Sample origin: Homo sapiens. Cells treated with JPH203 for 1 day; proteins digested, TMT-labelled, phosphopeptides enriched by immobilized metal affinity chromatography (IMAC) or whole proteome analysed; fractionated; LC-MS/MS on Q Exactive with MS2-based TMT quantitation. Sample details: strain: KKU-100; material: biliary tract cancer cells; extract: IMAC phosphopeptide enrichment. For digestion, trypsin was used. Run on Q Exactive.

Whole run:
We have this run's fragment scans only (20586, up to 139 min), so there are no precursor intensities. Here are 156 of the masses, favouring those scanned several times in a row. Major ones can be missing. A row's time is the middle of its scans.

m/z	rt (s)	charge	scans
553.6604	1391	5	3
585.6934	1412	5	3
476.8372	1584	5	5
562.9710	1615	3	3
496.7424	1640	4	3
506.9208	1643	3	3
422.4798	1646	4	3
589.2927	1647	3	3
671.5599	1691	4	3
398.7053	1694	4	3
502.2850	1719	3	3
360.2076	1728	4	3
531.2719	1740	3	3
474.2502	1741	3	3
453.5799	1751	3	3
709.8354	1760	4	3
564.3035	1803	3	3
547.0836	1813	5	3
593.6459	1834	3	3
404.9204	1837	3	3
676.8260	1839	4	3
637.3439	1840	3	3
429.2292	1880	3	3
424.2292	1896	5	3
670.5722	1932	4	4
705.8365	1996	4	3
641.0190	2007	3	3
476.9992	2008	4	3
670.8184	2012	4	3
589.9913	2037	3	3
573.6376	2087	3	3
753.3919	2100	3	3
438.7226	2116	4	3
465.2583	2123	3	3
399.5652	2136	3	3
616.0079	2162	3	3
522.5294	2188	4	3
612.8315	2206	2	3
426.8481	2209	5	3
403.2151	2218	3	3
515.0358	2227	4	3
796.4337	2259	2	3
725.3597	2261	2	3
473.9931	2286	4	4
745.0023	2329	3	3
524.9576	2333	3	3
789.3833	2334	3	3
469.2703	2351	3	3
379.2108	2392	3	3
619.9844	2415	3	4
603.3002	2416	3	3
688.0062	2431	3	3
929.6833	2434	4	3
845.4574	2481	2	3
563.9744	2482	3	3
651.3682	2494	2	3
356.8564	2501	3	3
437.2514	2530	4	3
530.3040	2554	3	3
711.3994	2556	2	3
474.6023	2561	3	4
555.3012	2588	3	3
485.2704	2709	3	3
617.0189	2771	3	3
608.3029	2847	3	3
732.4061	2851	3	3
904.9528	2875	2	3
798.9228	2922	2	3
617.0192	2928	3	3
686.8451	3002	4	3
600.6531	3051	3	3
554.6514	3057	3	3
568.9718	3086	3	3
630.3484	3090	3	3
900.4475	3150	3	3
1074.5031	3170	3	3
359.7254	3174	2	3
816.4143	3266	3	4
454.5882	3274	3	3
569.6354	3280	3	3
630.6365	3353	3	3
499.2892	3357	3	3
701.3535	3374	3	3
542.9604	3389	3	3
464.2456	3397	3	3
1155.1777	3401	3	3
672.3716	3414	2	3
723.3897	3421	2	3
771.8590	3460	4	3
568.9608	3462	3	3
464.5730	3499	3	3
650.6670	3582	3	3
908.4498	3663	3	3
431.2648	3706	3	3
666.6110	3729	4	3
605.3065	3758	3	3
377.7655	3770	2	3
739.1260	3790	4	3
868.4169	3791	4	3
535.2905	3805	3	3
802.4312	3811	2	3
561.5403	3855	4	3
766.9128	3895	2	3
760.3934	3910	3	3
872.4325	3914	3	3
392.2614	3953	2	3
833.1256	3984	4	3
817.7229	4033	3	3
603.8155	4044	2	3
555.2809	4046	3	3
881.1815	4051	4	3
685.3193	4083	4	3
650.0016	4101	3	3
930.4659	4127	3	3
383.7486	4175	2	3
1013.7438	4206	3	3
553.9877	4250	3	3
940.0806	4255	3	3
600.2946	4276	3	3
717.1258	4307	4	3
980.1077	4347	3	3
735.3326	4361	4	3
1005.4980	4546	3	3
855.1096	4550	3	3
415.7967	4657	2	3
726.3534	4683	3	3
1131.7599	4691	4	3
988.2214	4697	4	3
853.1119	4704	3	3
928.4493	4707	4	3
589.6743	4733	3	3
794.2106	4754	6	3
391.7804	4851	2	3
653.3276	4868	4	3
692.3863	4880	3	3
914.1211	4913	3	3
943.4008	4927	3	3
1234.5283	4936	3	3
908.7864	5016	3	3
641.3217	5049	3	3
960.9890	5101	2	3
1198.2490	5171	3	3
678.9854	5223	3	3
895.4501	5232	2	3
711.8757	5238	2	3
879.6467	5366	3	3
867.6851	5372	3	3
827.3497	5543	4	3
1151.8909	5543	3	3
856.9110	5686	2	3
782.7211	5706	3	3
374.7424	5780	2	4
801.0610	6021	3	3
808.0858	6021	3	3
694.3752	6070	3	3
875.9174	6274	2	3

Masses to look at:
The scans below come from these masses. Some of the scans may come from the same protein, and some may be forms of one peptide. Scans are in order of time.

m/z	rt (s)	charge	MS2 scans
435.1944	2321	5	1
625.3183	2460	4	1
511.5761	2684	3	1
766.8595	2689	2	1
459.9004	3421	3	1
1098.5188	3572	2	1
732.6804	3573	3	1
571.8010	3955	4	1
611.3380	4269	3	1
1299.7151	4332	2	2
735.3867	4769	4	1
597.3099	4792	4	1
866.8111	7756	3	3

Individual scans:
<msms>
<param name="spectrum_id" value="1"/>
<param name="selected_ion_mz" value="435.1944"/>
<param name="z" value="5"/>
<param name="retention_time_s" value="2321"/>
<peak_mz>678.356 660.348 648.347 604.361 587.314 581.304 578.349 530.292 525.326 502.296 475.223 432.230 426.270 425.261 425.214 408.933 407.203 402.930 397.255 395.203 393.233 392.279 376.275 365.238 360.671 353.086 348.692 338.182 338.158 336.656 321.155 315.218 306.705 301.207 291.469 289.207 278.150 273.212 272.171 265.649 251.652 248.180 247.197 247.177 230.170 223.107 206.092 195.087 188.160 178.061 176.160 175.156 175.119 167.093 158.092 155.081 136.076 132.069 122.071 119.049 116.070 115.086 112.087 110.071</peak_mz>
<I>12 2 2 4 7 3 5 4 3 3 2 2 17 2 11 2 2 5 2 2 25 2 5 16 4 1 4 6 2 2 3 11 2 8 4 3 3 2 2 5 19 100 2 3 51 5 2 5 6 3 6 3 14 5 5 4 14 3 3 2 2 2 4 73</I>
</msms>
Top candidate: not identified

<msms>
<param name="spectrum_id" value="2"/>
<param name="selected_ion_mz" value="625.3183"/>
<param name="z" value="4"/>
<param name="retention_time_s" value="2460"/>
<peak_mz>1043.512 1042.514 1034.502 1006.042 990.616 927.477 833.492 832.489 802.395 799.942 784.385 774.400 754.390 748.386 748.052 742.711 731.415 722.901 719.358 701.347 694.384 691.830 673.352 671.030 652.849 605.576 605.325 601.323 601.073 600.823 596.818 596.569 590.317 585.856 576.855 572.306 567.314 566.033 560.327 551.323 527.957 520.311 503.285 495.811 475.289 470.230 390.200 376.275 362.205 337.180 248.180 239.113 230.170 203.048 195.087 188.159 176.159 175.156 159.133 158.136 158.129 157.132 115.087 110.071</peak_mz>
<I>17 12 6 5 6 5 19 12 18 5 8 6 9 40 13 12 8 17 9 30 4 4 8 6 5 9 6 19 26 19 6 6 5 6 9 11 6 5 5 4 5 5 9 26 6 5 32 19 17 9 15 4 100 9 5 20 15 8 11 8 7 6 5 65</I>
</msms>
Top candidate: (tmt)-C(cam)LSET(ph)HGEREPC(cam)K(tmt)K(tmt) 0.90 or (tmt)-C(cam)LS(ph)ETHGEREPC(cam)K(tmt)K(tmt) 0.10
Too few site-determining ions to place the modification firmly.
Protein: E3 SUMO-protein ligase CBX4 (CBX4, O00257)
Explained peaks (first sequence):
  110.071 immonium H
  230.170 whole tag
  362.205 a1
  376.275 y1
  390.200 b1
  470.230 b6-H3PO4^2+
  475.289 a2
  495.811 y4^2+
  503.285 b2
  551.323 y5-H2O^2+
  560.327 y5^2+
  572.306 b3-H2O
  590.317 b3
  600.823 p-H3PO4^4+
  601.073 p-H3PO4^4+ iso1
  601.323 p-H3PO4^4+ iso2
  694.384 y7-NH3^2+
  701.347 b4-H2O
  719.358 b4
  722.901 y8-NH3^2+
  731.415 y8^2+
  799.942 y9^2+
  802.395 b5-H3PO4
  990.616 y4
  1006.042 y13-H3PO4^2+

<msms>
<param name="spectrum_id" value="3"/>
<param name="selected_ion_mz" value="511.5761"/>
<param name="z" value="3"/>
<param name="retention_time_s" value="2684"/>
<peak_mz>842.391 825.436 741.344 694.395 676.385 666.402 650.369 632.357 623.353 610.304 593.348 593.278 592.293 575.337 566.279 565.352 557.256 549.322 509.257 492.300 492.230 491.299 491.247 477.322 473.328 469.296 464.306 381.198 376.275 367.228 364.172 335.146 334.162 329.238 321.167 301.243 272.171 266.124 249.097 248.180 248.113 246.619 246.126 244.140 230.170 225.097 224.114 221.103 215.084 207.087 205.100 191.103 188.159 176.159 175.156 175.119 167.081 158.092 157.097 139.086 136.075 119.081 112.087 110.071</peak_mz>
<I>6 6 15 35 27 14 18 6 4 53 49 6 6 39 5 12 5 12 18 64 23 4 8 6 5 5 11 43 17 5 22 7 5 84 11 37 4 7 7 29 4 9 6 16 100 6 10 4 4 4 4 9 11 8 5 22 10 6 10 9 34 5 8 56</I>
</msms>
Top candidate: (tmt)-VYTTMTQHS(ph)R 0.99
Protein: Protein AHNAK2 (AHNAK2, Q8IVF2)
Explained peaks:
  110.071 immonium H
  112.087 immonium R-NH3
  136.075 immonium Y
  158.092 y1-NH3
  175.119 y1
  191.103 y3-H3PO4^2+
  230.170 whole tag
  244.140 y2-H3PO4
  266.124 internal-QH
  301.243 a1
  329.238 b1
  381.198 y3-H3PO4
  464.306 a2
  492.300 b2
  509.257 y4-H3PO4
  565.352 a3
  575.337 b3-H2O
  593.348 b3
  610.304 y5-H3PO4
  666.402 a4
  676.385 b4-H2O
  694.395 b4
  741.344 y6-H3PO4
  825.436 b5
  842.391 y7-H3PO4

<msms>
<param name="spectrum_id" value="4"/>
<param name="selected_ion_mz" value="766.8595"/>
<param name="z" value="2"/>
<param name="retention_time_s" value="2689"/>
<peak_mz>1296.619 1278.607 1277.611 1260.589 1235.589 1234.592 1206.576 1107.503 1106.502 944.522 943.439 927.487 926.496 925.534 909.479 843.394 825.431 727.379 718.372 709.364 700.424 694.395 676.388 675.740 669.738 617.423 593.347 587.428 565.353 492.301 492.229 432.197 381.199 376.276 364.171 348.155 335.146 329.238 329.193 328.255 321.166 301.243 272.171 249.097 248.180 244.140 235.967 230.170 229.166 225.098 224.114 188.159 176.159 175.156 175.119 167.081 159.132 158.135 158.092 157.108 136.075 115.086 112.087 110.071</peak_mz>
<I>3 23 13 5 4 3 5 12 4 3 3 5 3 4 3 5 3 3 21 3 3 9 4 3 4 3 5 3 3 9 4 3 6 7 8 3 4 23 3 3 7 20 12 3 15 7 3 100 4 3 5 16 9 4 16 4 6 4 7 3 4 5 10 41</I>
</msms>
Same neutral mass as scan 3, at another charge and at about the same time. The peaks in common include that scan's b1, b2, b3, b4, b5 and y1.
Top candidate: (tmt)-VYTTMTQHS(ph)R 0.99
Protein: Protein AHNAK2 (AHNAK2, Q8IVF2)
Explained peaks:
  110.071 immonium H
  112.087 immonium R-NH3
  136.075 immonium Y
  157.108 y1-H2O
  158.092 y1-NH3
  175.119 y1
  230.170 whole tag
  244.140 y2-H3PO4
  301.243 a1
  329.238 b1
  381.199 y3-H3PO4
  492.301 b2
  565.353 a3
  593.347 b3
  676.388 b4-H2O
  694.395 b4
  825.431 b5
  943.439 y8-H3PO4
  1106.502 y9-H3PO4

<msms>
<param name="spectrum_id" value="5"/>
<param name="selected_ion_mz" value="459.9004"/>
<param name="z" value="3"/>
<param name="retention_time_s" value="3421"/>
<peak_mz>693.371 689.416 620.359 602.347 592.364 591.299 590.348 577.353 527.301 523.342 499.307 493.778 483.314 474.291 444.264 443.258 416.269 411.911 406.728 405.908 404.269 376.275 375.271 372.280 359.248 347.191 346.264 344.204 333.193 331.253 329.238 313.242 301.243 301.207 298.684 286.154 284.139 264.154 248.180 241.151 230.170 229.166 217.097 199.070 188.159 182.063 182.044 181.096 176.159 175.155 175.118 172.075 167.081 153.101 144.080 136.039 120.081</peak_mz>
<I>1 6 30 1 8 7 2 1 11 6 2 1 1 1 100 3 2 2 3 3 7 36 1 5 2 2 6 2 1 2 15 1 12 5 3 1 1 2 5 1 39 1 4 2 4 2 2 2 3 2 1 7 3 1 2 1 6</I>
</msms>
Top candidate: (tmt)-VDM(ox)PS(ph)FK(tmt) 0.99
Protein: Protein AHNAK2 (AHNAK2, Q8IVF2)
Explained peaks:
  120.081 immonium F
  230.170 whole tag
  301.243 a1
  329.238 b1
  359.248 y1-NH3
  376.275 y1
  416.269 a2
  444.264 b2
  523.342 y2
  527.301 b3-CH4SO
  591.299 b3
  592.364 y3-H3PO4
  689.416 y4-H3PO4

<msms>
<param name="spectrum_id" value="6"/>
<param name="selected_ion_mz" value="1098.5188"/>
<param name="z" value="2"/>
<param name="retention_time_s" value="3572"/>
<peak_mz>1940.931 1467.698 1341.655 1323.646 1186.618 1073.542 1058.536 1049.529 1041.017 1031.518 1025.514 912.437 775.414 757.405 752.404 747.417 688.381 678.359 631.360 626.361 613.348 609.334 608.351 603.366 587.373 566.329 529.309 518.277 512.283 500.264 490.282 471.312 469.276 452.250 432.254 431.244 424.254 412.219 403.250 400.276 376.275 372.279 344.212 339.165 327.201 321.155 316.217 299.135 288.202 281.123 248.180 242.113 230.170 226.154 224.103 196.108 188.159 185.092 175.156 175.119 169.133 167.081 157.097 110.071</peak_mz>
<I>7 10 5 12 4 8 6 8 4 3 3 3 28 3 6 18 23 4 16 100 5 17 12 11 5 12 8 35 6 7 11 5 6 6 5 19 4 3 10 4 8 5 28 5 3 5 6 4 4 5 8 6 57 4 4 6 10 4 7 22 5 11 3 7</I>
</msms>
Top candidate: (tmt)-NSSLGSPSNLC(cam)GS(ph)PPGSIR 0.99
Protein: RING finger protein unkempt homolog (UNK, Q9C0B0)
Explained peaks:
  157.097 internal-SP-CO
  167.081 internal-SP-H2O
  175.119 y1
  185.092 internal-SP
  224.103 internal-GSP-H2O
  230.170 whole tag
  242.113 internal-GSP
  281.123 internal-PSN-H2O
  288.202 y2
  299.135 internal-PSN
  316.217 a1
  339.165 internal-PPGS
  344.212 b1
  403.250 a2
  412.219 internal-PSNL
  431.244 b2
  432.254 y4
  452.250 internal-PPGSI
  490.282 a3
  500.264 b3-H2O
  512.283 y5-NH3
  518.277 b3
  529.309 y5
  603.366 a4
  608.351 y6-H2O
  609.334 y6-NH3
  613.348 b4-H2O
  626.361 y6
  631.360 b4
  688.381 b5
  747.417 a6
  752.404 y8-H3PO4
  757.405 b6-H2O
  775.414 b6
  912.437 y9-H3PO4
  1025.514 y10-H3PO4
  1049.529 p-H3PO4^2+
  1073.542 b9
  1186.618 b10
  1323.646 y13-H3PO4
  1467.698 y15-H3PO4

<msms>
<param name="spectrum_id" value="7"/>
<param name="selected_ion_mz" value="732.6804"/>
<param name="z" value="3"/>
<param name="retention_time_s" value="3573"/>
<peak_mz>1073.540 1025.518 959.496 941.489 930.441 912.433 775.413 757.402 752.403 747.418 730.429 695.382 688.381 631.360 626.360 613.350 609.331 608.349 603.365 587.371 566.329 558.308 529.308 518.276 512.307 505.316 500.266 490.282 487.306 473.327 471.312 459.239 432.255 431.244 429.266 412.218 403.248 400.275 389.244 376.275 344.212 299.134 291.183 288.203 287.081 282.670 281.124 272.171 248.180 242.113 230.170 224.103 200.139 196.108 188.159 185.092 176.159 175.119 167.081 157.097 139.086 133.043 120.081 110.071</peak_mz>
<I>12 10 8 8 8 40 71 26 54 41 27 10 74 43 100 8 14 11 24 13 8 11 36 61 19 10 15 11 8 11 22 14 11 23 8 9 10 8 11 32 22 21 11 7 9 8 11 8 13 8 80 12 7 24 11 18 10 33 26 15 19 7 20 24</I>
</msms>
The same neutral mass as scan 6, at another charge and at about the same time. Recurring here: scan 6's b5, b6, b9, y1, y2, y4, y5 and y6.
Top candidate: (tmt)-NSSLGSPSNLC(cam)GS(ph)PPGSIR 0.99
Protein: RING finger protein unkempt homolog (UNK, Q9C0B0)
Explained peaks:
  133.043 immonium C(cam)
  157.097 internal-SP-CO
  167.081 internal-SP-H2O
  175.119 y1
  185.092 internal-SP
  224.103 internal-GSP-H2O
  230.170 whole tag
  242.113 internal-GSP
  281.124 internal-PSN-H2O
  288.203 y2
  299.134 internal-PSN
  344.212 b1
  403.248 a2
  412.218 internal-PSNL
  431.244 b2
  432.255 y4
  490.282 a3
  500.266 b3-H2O
  518.276 b3
  529.308 y5
  603.365 a4
  608.349 y6-H2O
  609.331 y6-NH3
  613.350 b4-H2O
  626.360 y6
  631.360 b4
  688.381 b5
  695.382 y7-H3PO4
  747.418 a6
  752.403 y8-H3PO4
  757.402 b6-H2O
  775.413 b6
  912.433 y9-H3PO4
  941.489 b8-H2O
  959.496 b8
  1025.518 y10-H3PO4
  1073.540 b9

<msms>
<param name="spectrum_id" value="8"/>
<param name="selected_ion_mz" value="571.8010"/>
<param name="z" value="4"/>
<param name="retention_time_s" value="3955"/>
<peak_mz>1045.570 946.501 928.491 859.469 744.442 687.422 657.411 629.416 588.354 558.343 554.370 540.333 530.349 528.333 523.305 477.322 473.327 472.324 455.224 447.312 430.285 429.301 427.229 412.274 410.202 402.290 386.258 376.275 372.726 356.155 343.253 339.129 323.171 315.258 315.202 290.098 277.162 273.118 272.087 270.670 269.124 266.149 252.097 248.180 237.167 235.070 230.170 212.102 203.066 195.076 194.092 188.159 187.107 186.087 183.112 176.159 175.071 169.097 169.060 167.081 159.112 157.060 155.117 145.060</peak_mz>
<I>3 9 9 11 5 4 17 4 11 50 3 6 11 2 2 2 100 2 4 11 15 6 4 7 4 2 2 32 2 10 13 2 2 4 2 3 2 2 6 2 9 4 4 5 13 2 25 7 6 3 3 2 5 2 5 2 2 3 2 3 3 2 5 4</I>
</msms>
Top candidate: (tmt)-LSQVSDSVS(ph)GQTVVDPK(tmt) 0.55 or (tmt)-LSQVSDSVSGQT(ph)VVDPK(tmt) 0.45
Too few site-determining ions to place the modification firmly.
Protein: Pre-mRNA-processing factor 6 (PRPF6, O94906)
Explained peaks (first sequence):
  159.112 internal-VS-CO
  169.097 internal-VS-H2O
  175.071 internal-SD-CO
  186.087 internal-GQ
  187.107 internal-VS
  203.066 internal-SD
  230.170 whole tag
  237.167 y2^2+
  272.087 internal-SDS-H2O
  290.098 internal-SDS
  315.258 a1
  343.253 b1
  376.275 y1
  402.290 a2
  412.274 b2-H2O
  430.285 b2
  473.327 y2
  530.349 a3
  540.333 b3-H2O
  558.343 b3
  588.354 y3
  629.416 a4
  657.411 b4
  687.422 y4
  744.442 b5
  859.469 b6
  928.491 b7-H2O
  946.501 b7
  1045.570 b8

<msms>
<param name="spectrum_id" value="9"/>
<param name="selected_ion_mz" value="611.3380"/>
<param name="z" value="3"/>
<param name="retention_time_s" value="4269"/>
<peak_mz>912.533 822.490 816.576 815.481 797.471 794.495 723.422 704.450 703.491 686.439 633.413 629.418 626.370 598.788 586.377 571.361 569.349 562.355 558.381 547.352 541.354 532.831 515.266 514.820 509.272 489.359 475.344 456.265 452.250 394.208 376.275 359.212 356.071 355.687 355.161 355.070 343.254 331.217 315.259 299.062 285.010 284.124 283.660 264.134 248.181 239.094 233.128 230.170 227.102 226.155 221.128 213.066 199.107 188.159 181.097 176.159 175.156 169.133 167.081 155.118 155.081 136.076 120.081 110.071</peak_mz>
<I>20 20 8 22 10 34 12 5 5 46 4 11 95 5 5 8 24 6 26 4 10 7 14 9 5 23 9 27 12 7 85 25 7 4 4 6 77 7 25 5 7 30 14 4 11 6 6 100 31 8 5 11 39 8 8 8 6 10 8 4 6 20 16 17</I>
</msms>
Top candidate: (tmt)-LPEGPVPEGAS(ph)LK(tmt) 0.99
Protein: Protein AHNAK2 (AHNAK2, Q8IVF2)
Explained peaks:
  155.081 internal-GP
  199.107 internal-PE-CO
  227.102 internal-PE
  230.170 whole tag
  284.124 internal-PEG
  315.259 a1
  343.254 b1
  355.161 internal-PEGA
  355.687 y4-NH3^2+
  376.275 y1
  489.359 y2
  541.354 a3
  558.381 y3-H3PO4
  569.349 b3
  626.370 b4
  629.418 y4-H3PO4
  686.439 y5-H3PO4
  723.422 b5
  794.495 a6
  815.481 y6-H3PO4
  822.490 b6
  912.533 y7-H3PO4

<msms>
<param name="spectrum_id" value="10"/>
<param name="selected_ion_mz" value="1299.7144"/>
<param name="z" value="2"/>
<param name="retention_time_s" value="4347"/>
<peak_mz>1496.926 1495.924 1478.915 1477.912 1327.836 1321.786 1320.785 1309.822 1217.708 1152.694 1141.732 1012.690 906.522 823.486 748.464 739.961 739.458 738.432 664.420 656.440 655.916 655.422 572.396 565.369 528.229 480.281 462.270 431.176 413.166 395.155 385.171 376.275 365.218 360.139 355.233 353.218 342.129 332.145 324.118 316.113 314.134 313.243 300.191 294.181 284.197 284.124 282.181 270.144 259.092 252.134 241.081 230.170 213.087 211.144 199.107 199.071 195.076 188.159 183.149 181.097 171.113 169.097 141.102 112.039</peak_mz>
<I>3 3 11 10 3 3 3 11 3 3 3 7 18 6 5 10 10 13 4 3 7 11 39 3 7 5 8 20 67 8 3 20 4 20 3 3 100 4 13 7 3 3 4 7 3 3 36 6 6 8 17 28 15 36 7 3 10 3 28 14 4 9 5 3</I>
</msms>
Top candidate: (ac)-SETAPLAPTIPAPAEK(tmt)T(ph)PVK(tmt) 0.70 or (ac)-SETAPLAPT(ph)IPAPAEK(tmt)TPVK(tmt) 0.25
Too few site-determining ions to place the modification firmly.
Protein: Histone H1.3 (H1-3, P16402)
Explained peaks (first sequence):
  141.102 internal-AP-CO
  169.097 internal-AP
  171.113 internal-PT-CO
  181.097 internal-PT-H2O
  183.149 internal-PL-CO
  199.107 internal-PT
  211.144 internal-PL
  230.170 whole tag
  241.081 b2-H2O
  252.134 internal-TAP-H2O
  259.092 b2
  270.144 internal-TAP
  282.181 internal-APL
  332.145 a3
  342.129 b3-H2O
  353.218 internal-APLA
  360.139 b3
  376.275 y1
  413.166 b4-H2O
  431.176 b4
  480.281 internal-PLAPT
  528.229 b5
  572.396 y3
  739.458 y10-H3PO4^2+
  739.961 y10-H3PO4^2+ iso1
  823.486 internal-PAPAEK(tmt)
  1012.690 y5-H3PO4
  1141.732 y6-H3PO4
  1309.822 y8-H3PO4
  1477.912 y10-H3PO4
  1478.915 y10-H3PO4 iso1

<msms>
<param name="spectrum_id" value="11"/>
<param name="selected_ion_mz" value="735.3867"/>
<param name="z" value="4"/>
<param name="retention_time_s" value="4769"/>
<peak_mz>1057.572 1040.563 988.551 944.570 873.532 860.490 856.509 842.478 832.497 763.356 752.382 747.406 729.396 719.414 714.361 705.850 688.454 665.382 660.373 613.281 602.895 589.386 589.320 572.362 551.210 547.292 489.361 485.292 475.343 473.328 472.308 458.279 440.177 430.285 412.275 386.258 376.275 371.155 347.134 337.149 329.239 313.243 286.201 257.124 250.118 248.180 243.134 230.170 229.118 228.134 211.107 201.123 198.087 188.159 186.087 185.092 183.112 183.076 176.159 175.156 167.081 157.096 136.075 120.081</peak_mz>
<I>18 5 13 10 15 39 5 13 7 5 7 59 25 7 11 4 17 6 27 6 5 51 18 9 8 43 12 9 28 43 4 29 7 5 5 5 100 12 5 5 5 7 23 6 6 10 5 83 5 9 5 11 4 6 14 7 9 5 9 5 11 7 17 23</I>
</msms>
Top candidate: (tmt)-TTDLSIQS(ph)PSADLEVQAGQVNVK(tmt) 0.90 or (tmt)-TTDLSIQSPS(ph)ADLEVQAGQVNVK(tmt) 0.05
Too few site-determining ions to place the modification firmly.
Protein: Protein AHNAK2 (AHNAK2, Q8IVF2)
Explained peaks (first sequence):
  157.096 internal-PS-CO
  167.081 internal-PS-H2O
  183.112 internal-LS-H2O
  185.092 internal-PS
  186.087 internal-GQ
  201.123 internal-LS
  228.134 internal-VQ
  229.118 internal-DL
  230.170 whole tag
  243.134 internal-LE
  257.124 internal-QAG
  371.155 internal-PSAD
  376.275 y1
  475.343 y2
  547.292 b3
  572.362 y3-NH3
  589.386 y3
  613.281 internal-PSADLE
  660.373 b4
  688.454 y4
  719.414 a5
  729.396 b5-H2O
  747.406 b5
  832.497 a6
  842.478 b6-H2O
  856.509 y6-NH3
  860.490 b6
  873.532 y6
  944.570 y7
  988.551 b7
  1057.572 b8-H3PO4

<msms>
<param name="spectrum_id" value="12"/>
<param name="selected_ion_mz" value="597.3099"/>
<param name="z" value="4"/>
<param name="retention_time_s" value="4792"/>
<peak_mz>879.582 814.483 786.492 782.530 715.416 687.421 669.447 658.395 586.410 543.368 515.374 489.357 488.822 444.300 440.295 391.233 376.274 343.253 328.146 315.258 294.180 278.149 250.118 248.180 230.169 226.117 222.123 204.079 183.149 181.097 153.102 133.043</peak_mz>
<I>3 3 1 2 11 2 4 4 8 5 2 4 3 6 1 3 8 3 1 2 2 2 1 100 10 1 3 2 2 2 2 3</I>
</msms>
Top candidate: (tmt)-LTVNGVC(cam)AST(ph)PPLT(ph)PIK(tmt) 0.70 or (tmt)-LTVNGVC(cam)AS(ph)TPPLT(ph)PIK(tmt) 0.30
Too few site-determining ions to place the modification firmly.
Protein: ERBB receptor feedback inhibitor 1 (ERRFI1, Q9UJM3)
Explained peaks (first sequence):
  133.043 immonium C(cam)
  230.169 whole tag
  315.258 a1
  343.253 b1
  376.274 y1
  440.295 y6-H3PO4^2+
  444.300 b2
  488.822 y7-H3PO4^2+
  489.357 y2
  515.374 a3
  543.368 b3
  586.410 y3
  669.447 y4-H3PO4
  782.530 y5-H3PO4
  879.582 y6-H3PO4

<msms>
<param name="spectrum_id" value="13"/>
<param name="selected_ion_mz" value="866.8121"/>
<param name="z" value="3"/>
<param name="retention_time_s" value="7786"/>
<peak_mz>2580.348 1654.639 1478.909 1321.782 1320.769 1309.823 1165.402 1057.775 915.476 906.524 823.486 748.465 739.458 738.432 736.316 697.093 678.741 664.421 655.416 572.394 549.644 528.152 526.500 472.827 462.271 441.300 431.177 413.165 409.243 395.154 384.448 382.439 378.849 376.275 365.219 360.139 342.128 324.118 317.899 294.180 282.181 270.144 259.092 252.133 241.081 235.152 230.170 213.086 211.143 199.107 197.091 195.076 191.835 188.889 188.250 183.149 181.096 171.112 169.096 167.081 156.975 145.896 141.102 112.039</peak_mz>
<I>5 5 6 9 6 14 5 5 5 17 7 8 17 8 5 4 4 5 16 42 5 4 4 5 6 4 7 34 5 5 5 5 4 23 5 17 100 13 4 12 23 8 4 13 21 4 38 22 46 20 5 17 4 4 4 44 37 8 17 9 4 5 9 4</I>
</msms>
Top candidate: (ac)-SETAPLAPTIPAPAEK(tmt)T(ph)PVK(tmt) 0.90
Protein: Histone H1.3 (H1-3, P16402)
Explained peaks:
  230.170 whole tag
  241.081 b2-H2O
  252.133 internal-TAP-H2O
  259.092 b2
  270.144 internal-TAP
  282.181 internal-APL
  342.128 b3-H2O
  360.139 b3
  376.275 y1
  409.243 internal-PTIP
  413.165 b4-H2O
  431.177 b4
  572.394 y3
  655.416 y8-H3PO4^2+
  739.458 y10-H3PO4^2+
  823.486 internal-PAPAEK(tmt)
  1309.823 y8-H3PO4

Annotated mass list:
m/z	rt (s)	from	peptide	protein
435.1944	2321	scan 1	unassigned	-
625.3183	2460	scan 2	(tmt)-C(cam)LSET(ph)HGEREPC(cam)K(tmt)K(tmt) (site uncertain)	CBX4
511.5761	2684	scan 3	(tmt)-VYTTMTQHS(ph)R	AHNAK2
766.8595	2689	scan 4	(tmt)-VYTTMTQHS(ph)R	AHNAK2
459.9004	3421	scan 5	(tmt)-VDM(ox)PS(ph)FK(tmt)	AHNAK2
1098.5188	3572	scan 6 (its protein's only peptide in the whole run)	(tmt)-NSSLGSPSNLC(cam)GS(ph)PPGSIR	UNK (rests on one peptide)
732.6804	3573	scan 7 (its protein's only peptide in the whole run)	(tmt)-NSSLGSPSNLC(cam)GS(ph)PPGSIR	UNK (rests on one peptide)
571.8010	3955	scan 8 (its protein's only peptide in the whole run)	(tmt)-LSQVSDSVS(ph)GQTVVDPK(tmt) (site uncertain)	PRPF6 (rests on one peptide)
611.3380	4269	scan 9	(tmt)-LPEGPVPEGAS(ph)LK(tmt)	AHNAK2
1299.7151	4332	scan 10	(ac)-SETAPLAPTIPAPAEK(tmt)T(ph)PVK(tmt) (site uncertain)	H1-3
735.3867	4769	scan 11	(tmt)-TTDLSIQS(ph)PSADLEVQAGQVNVK(tmt) (site uncertain)	AHNAK2
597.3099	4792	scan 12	(tmt)-LTVNGVC(cam)AST(ph)PPLT(ph)PIK(tmt) (site uncertain)	ERRFI1
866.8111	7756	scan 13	(ac)-SETAPLAPTIPAPAEK(tmt)T(ph)PVK(tmt)	H1-3

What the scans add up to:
- Scans 3, 4, 5, 9 and 11: 4 peptides of Protein AHNAK2 (AHNAK2, Q8IVF2). These scans cover residues 1703-1725, 1909-1915, 4036-4048 and 5534-5543 of its 5795 residues.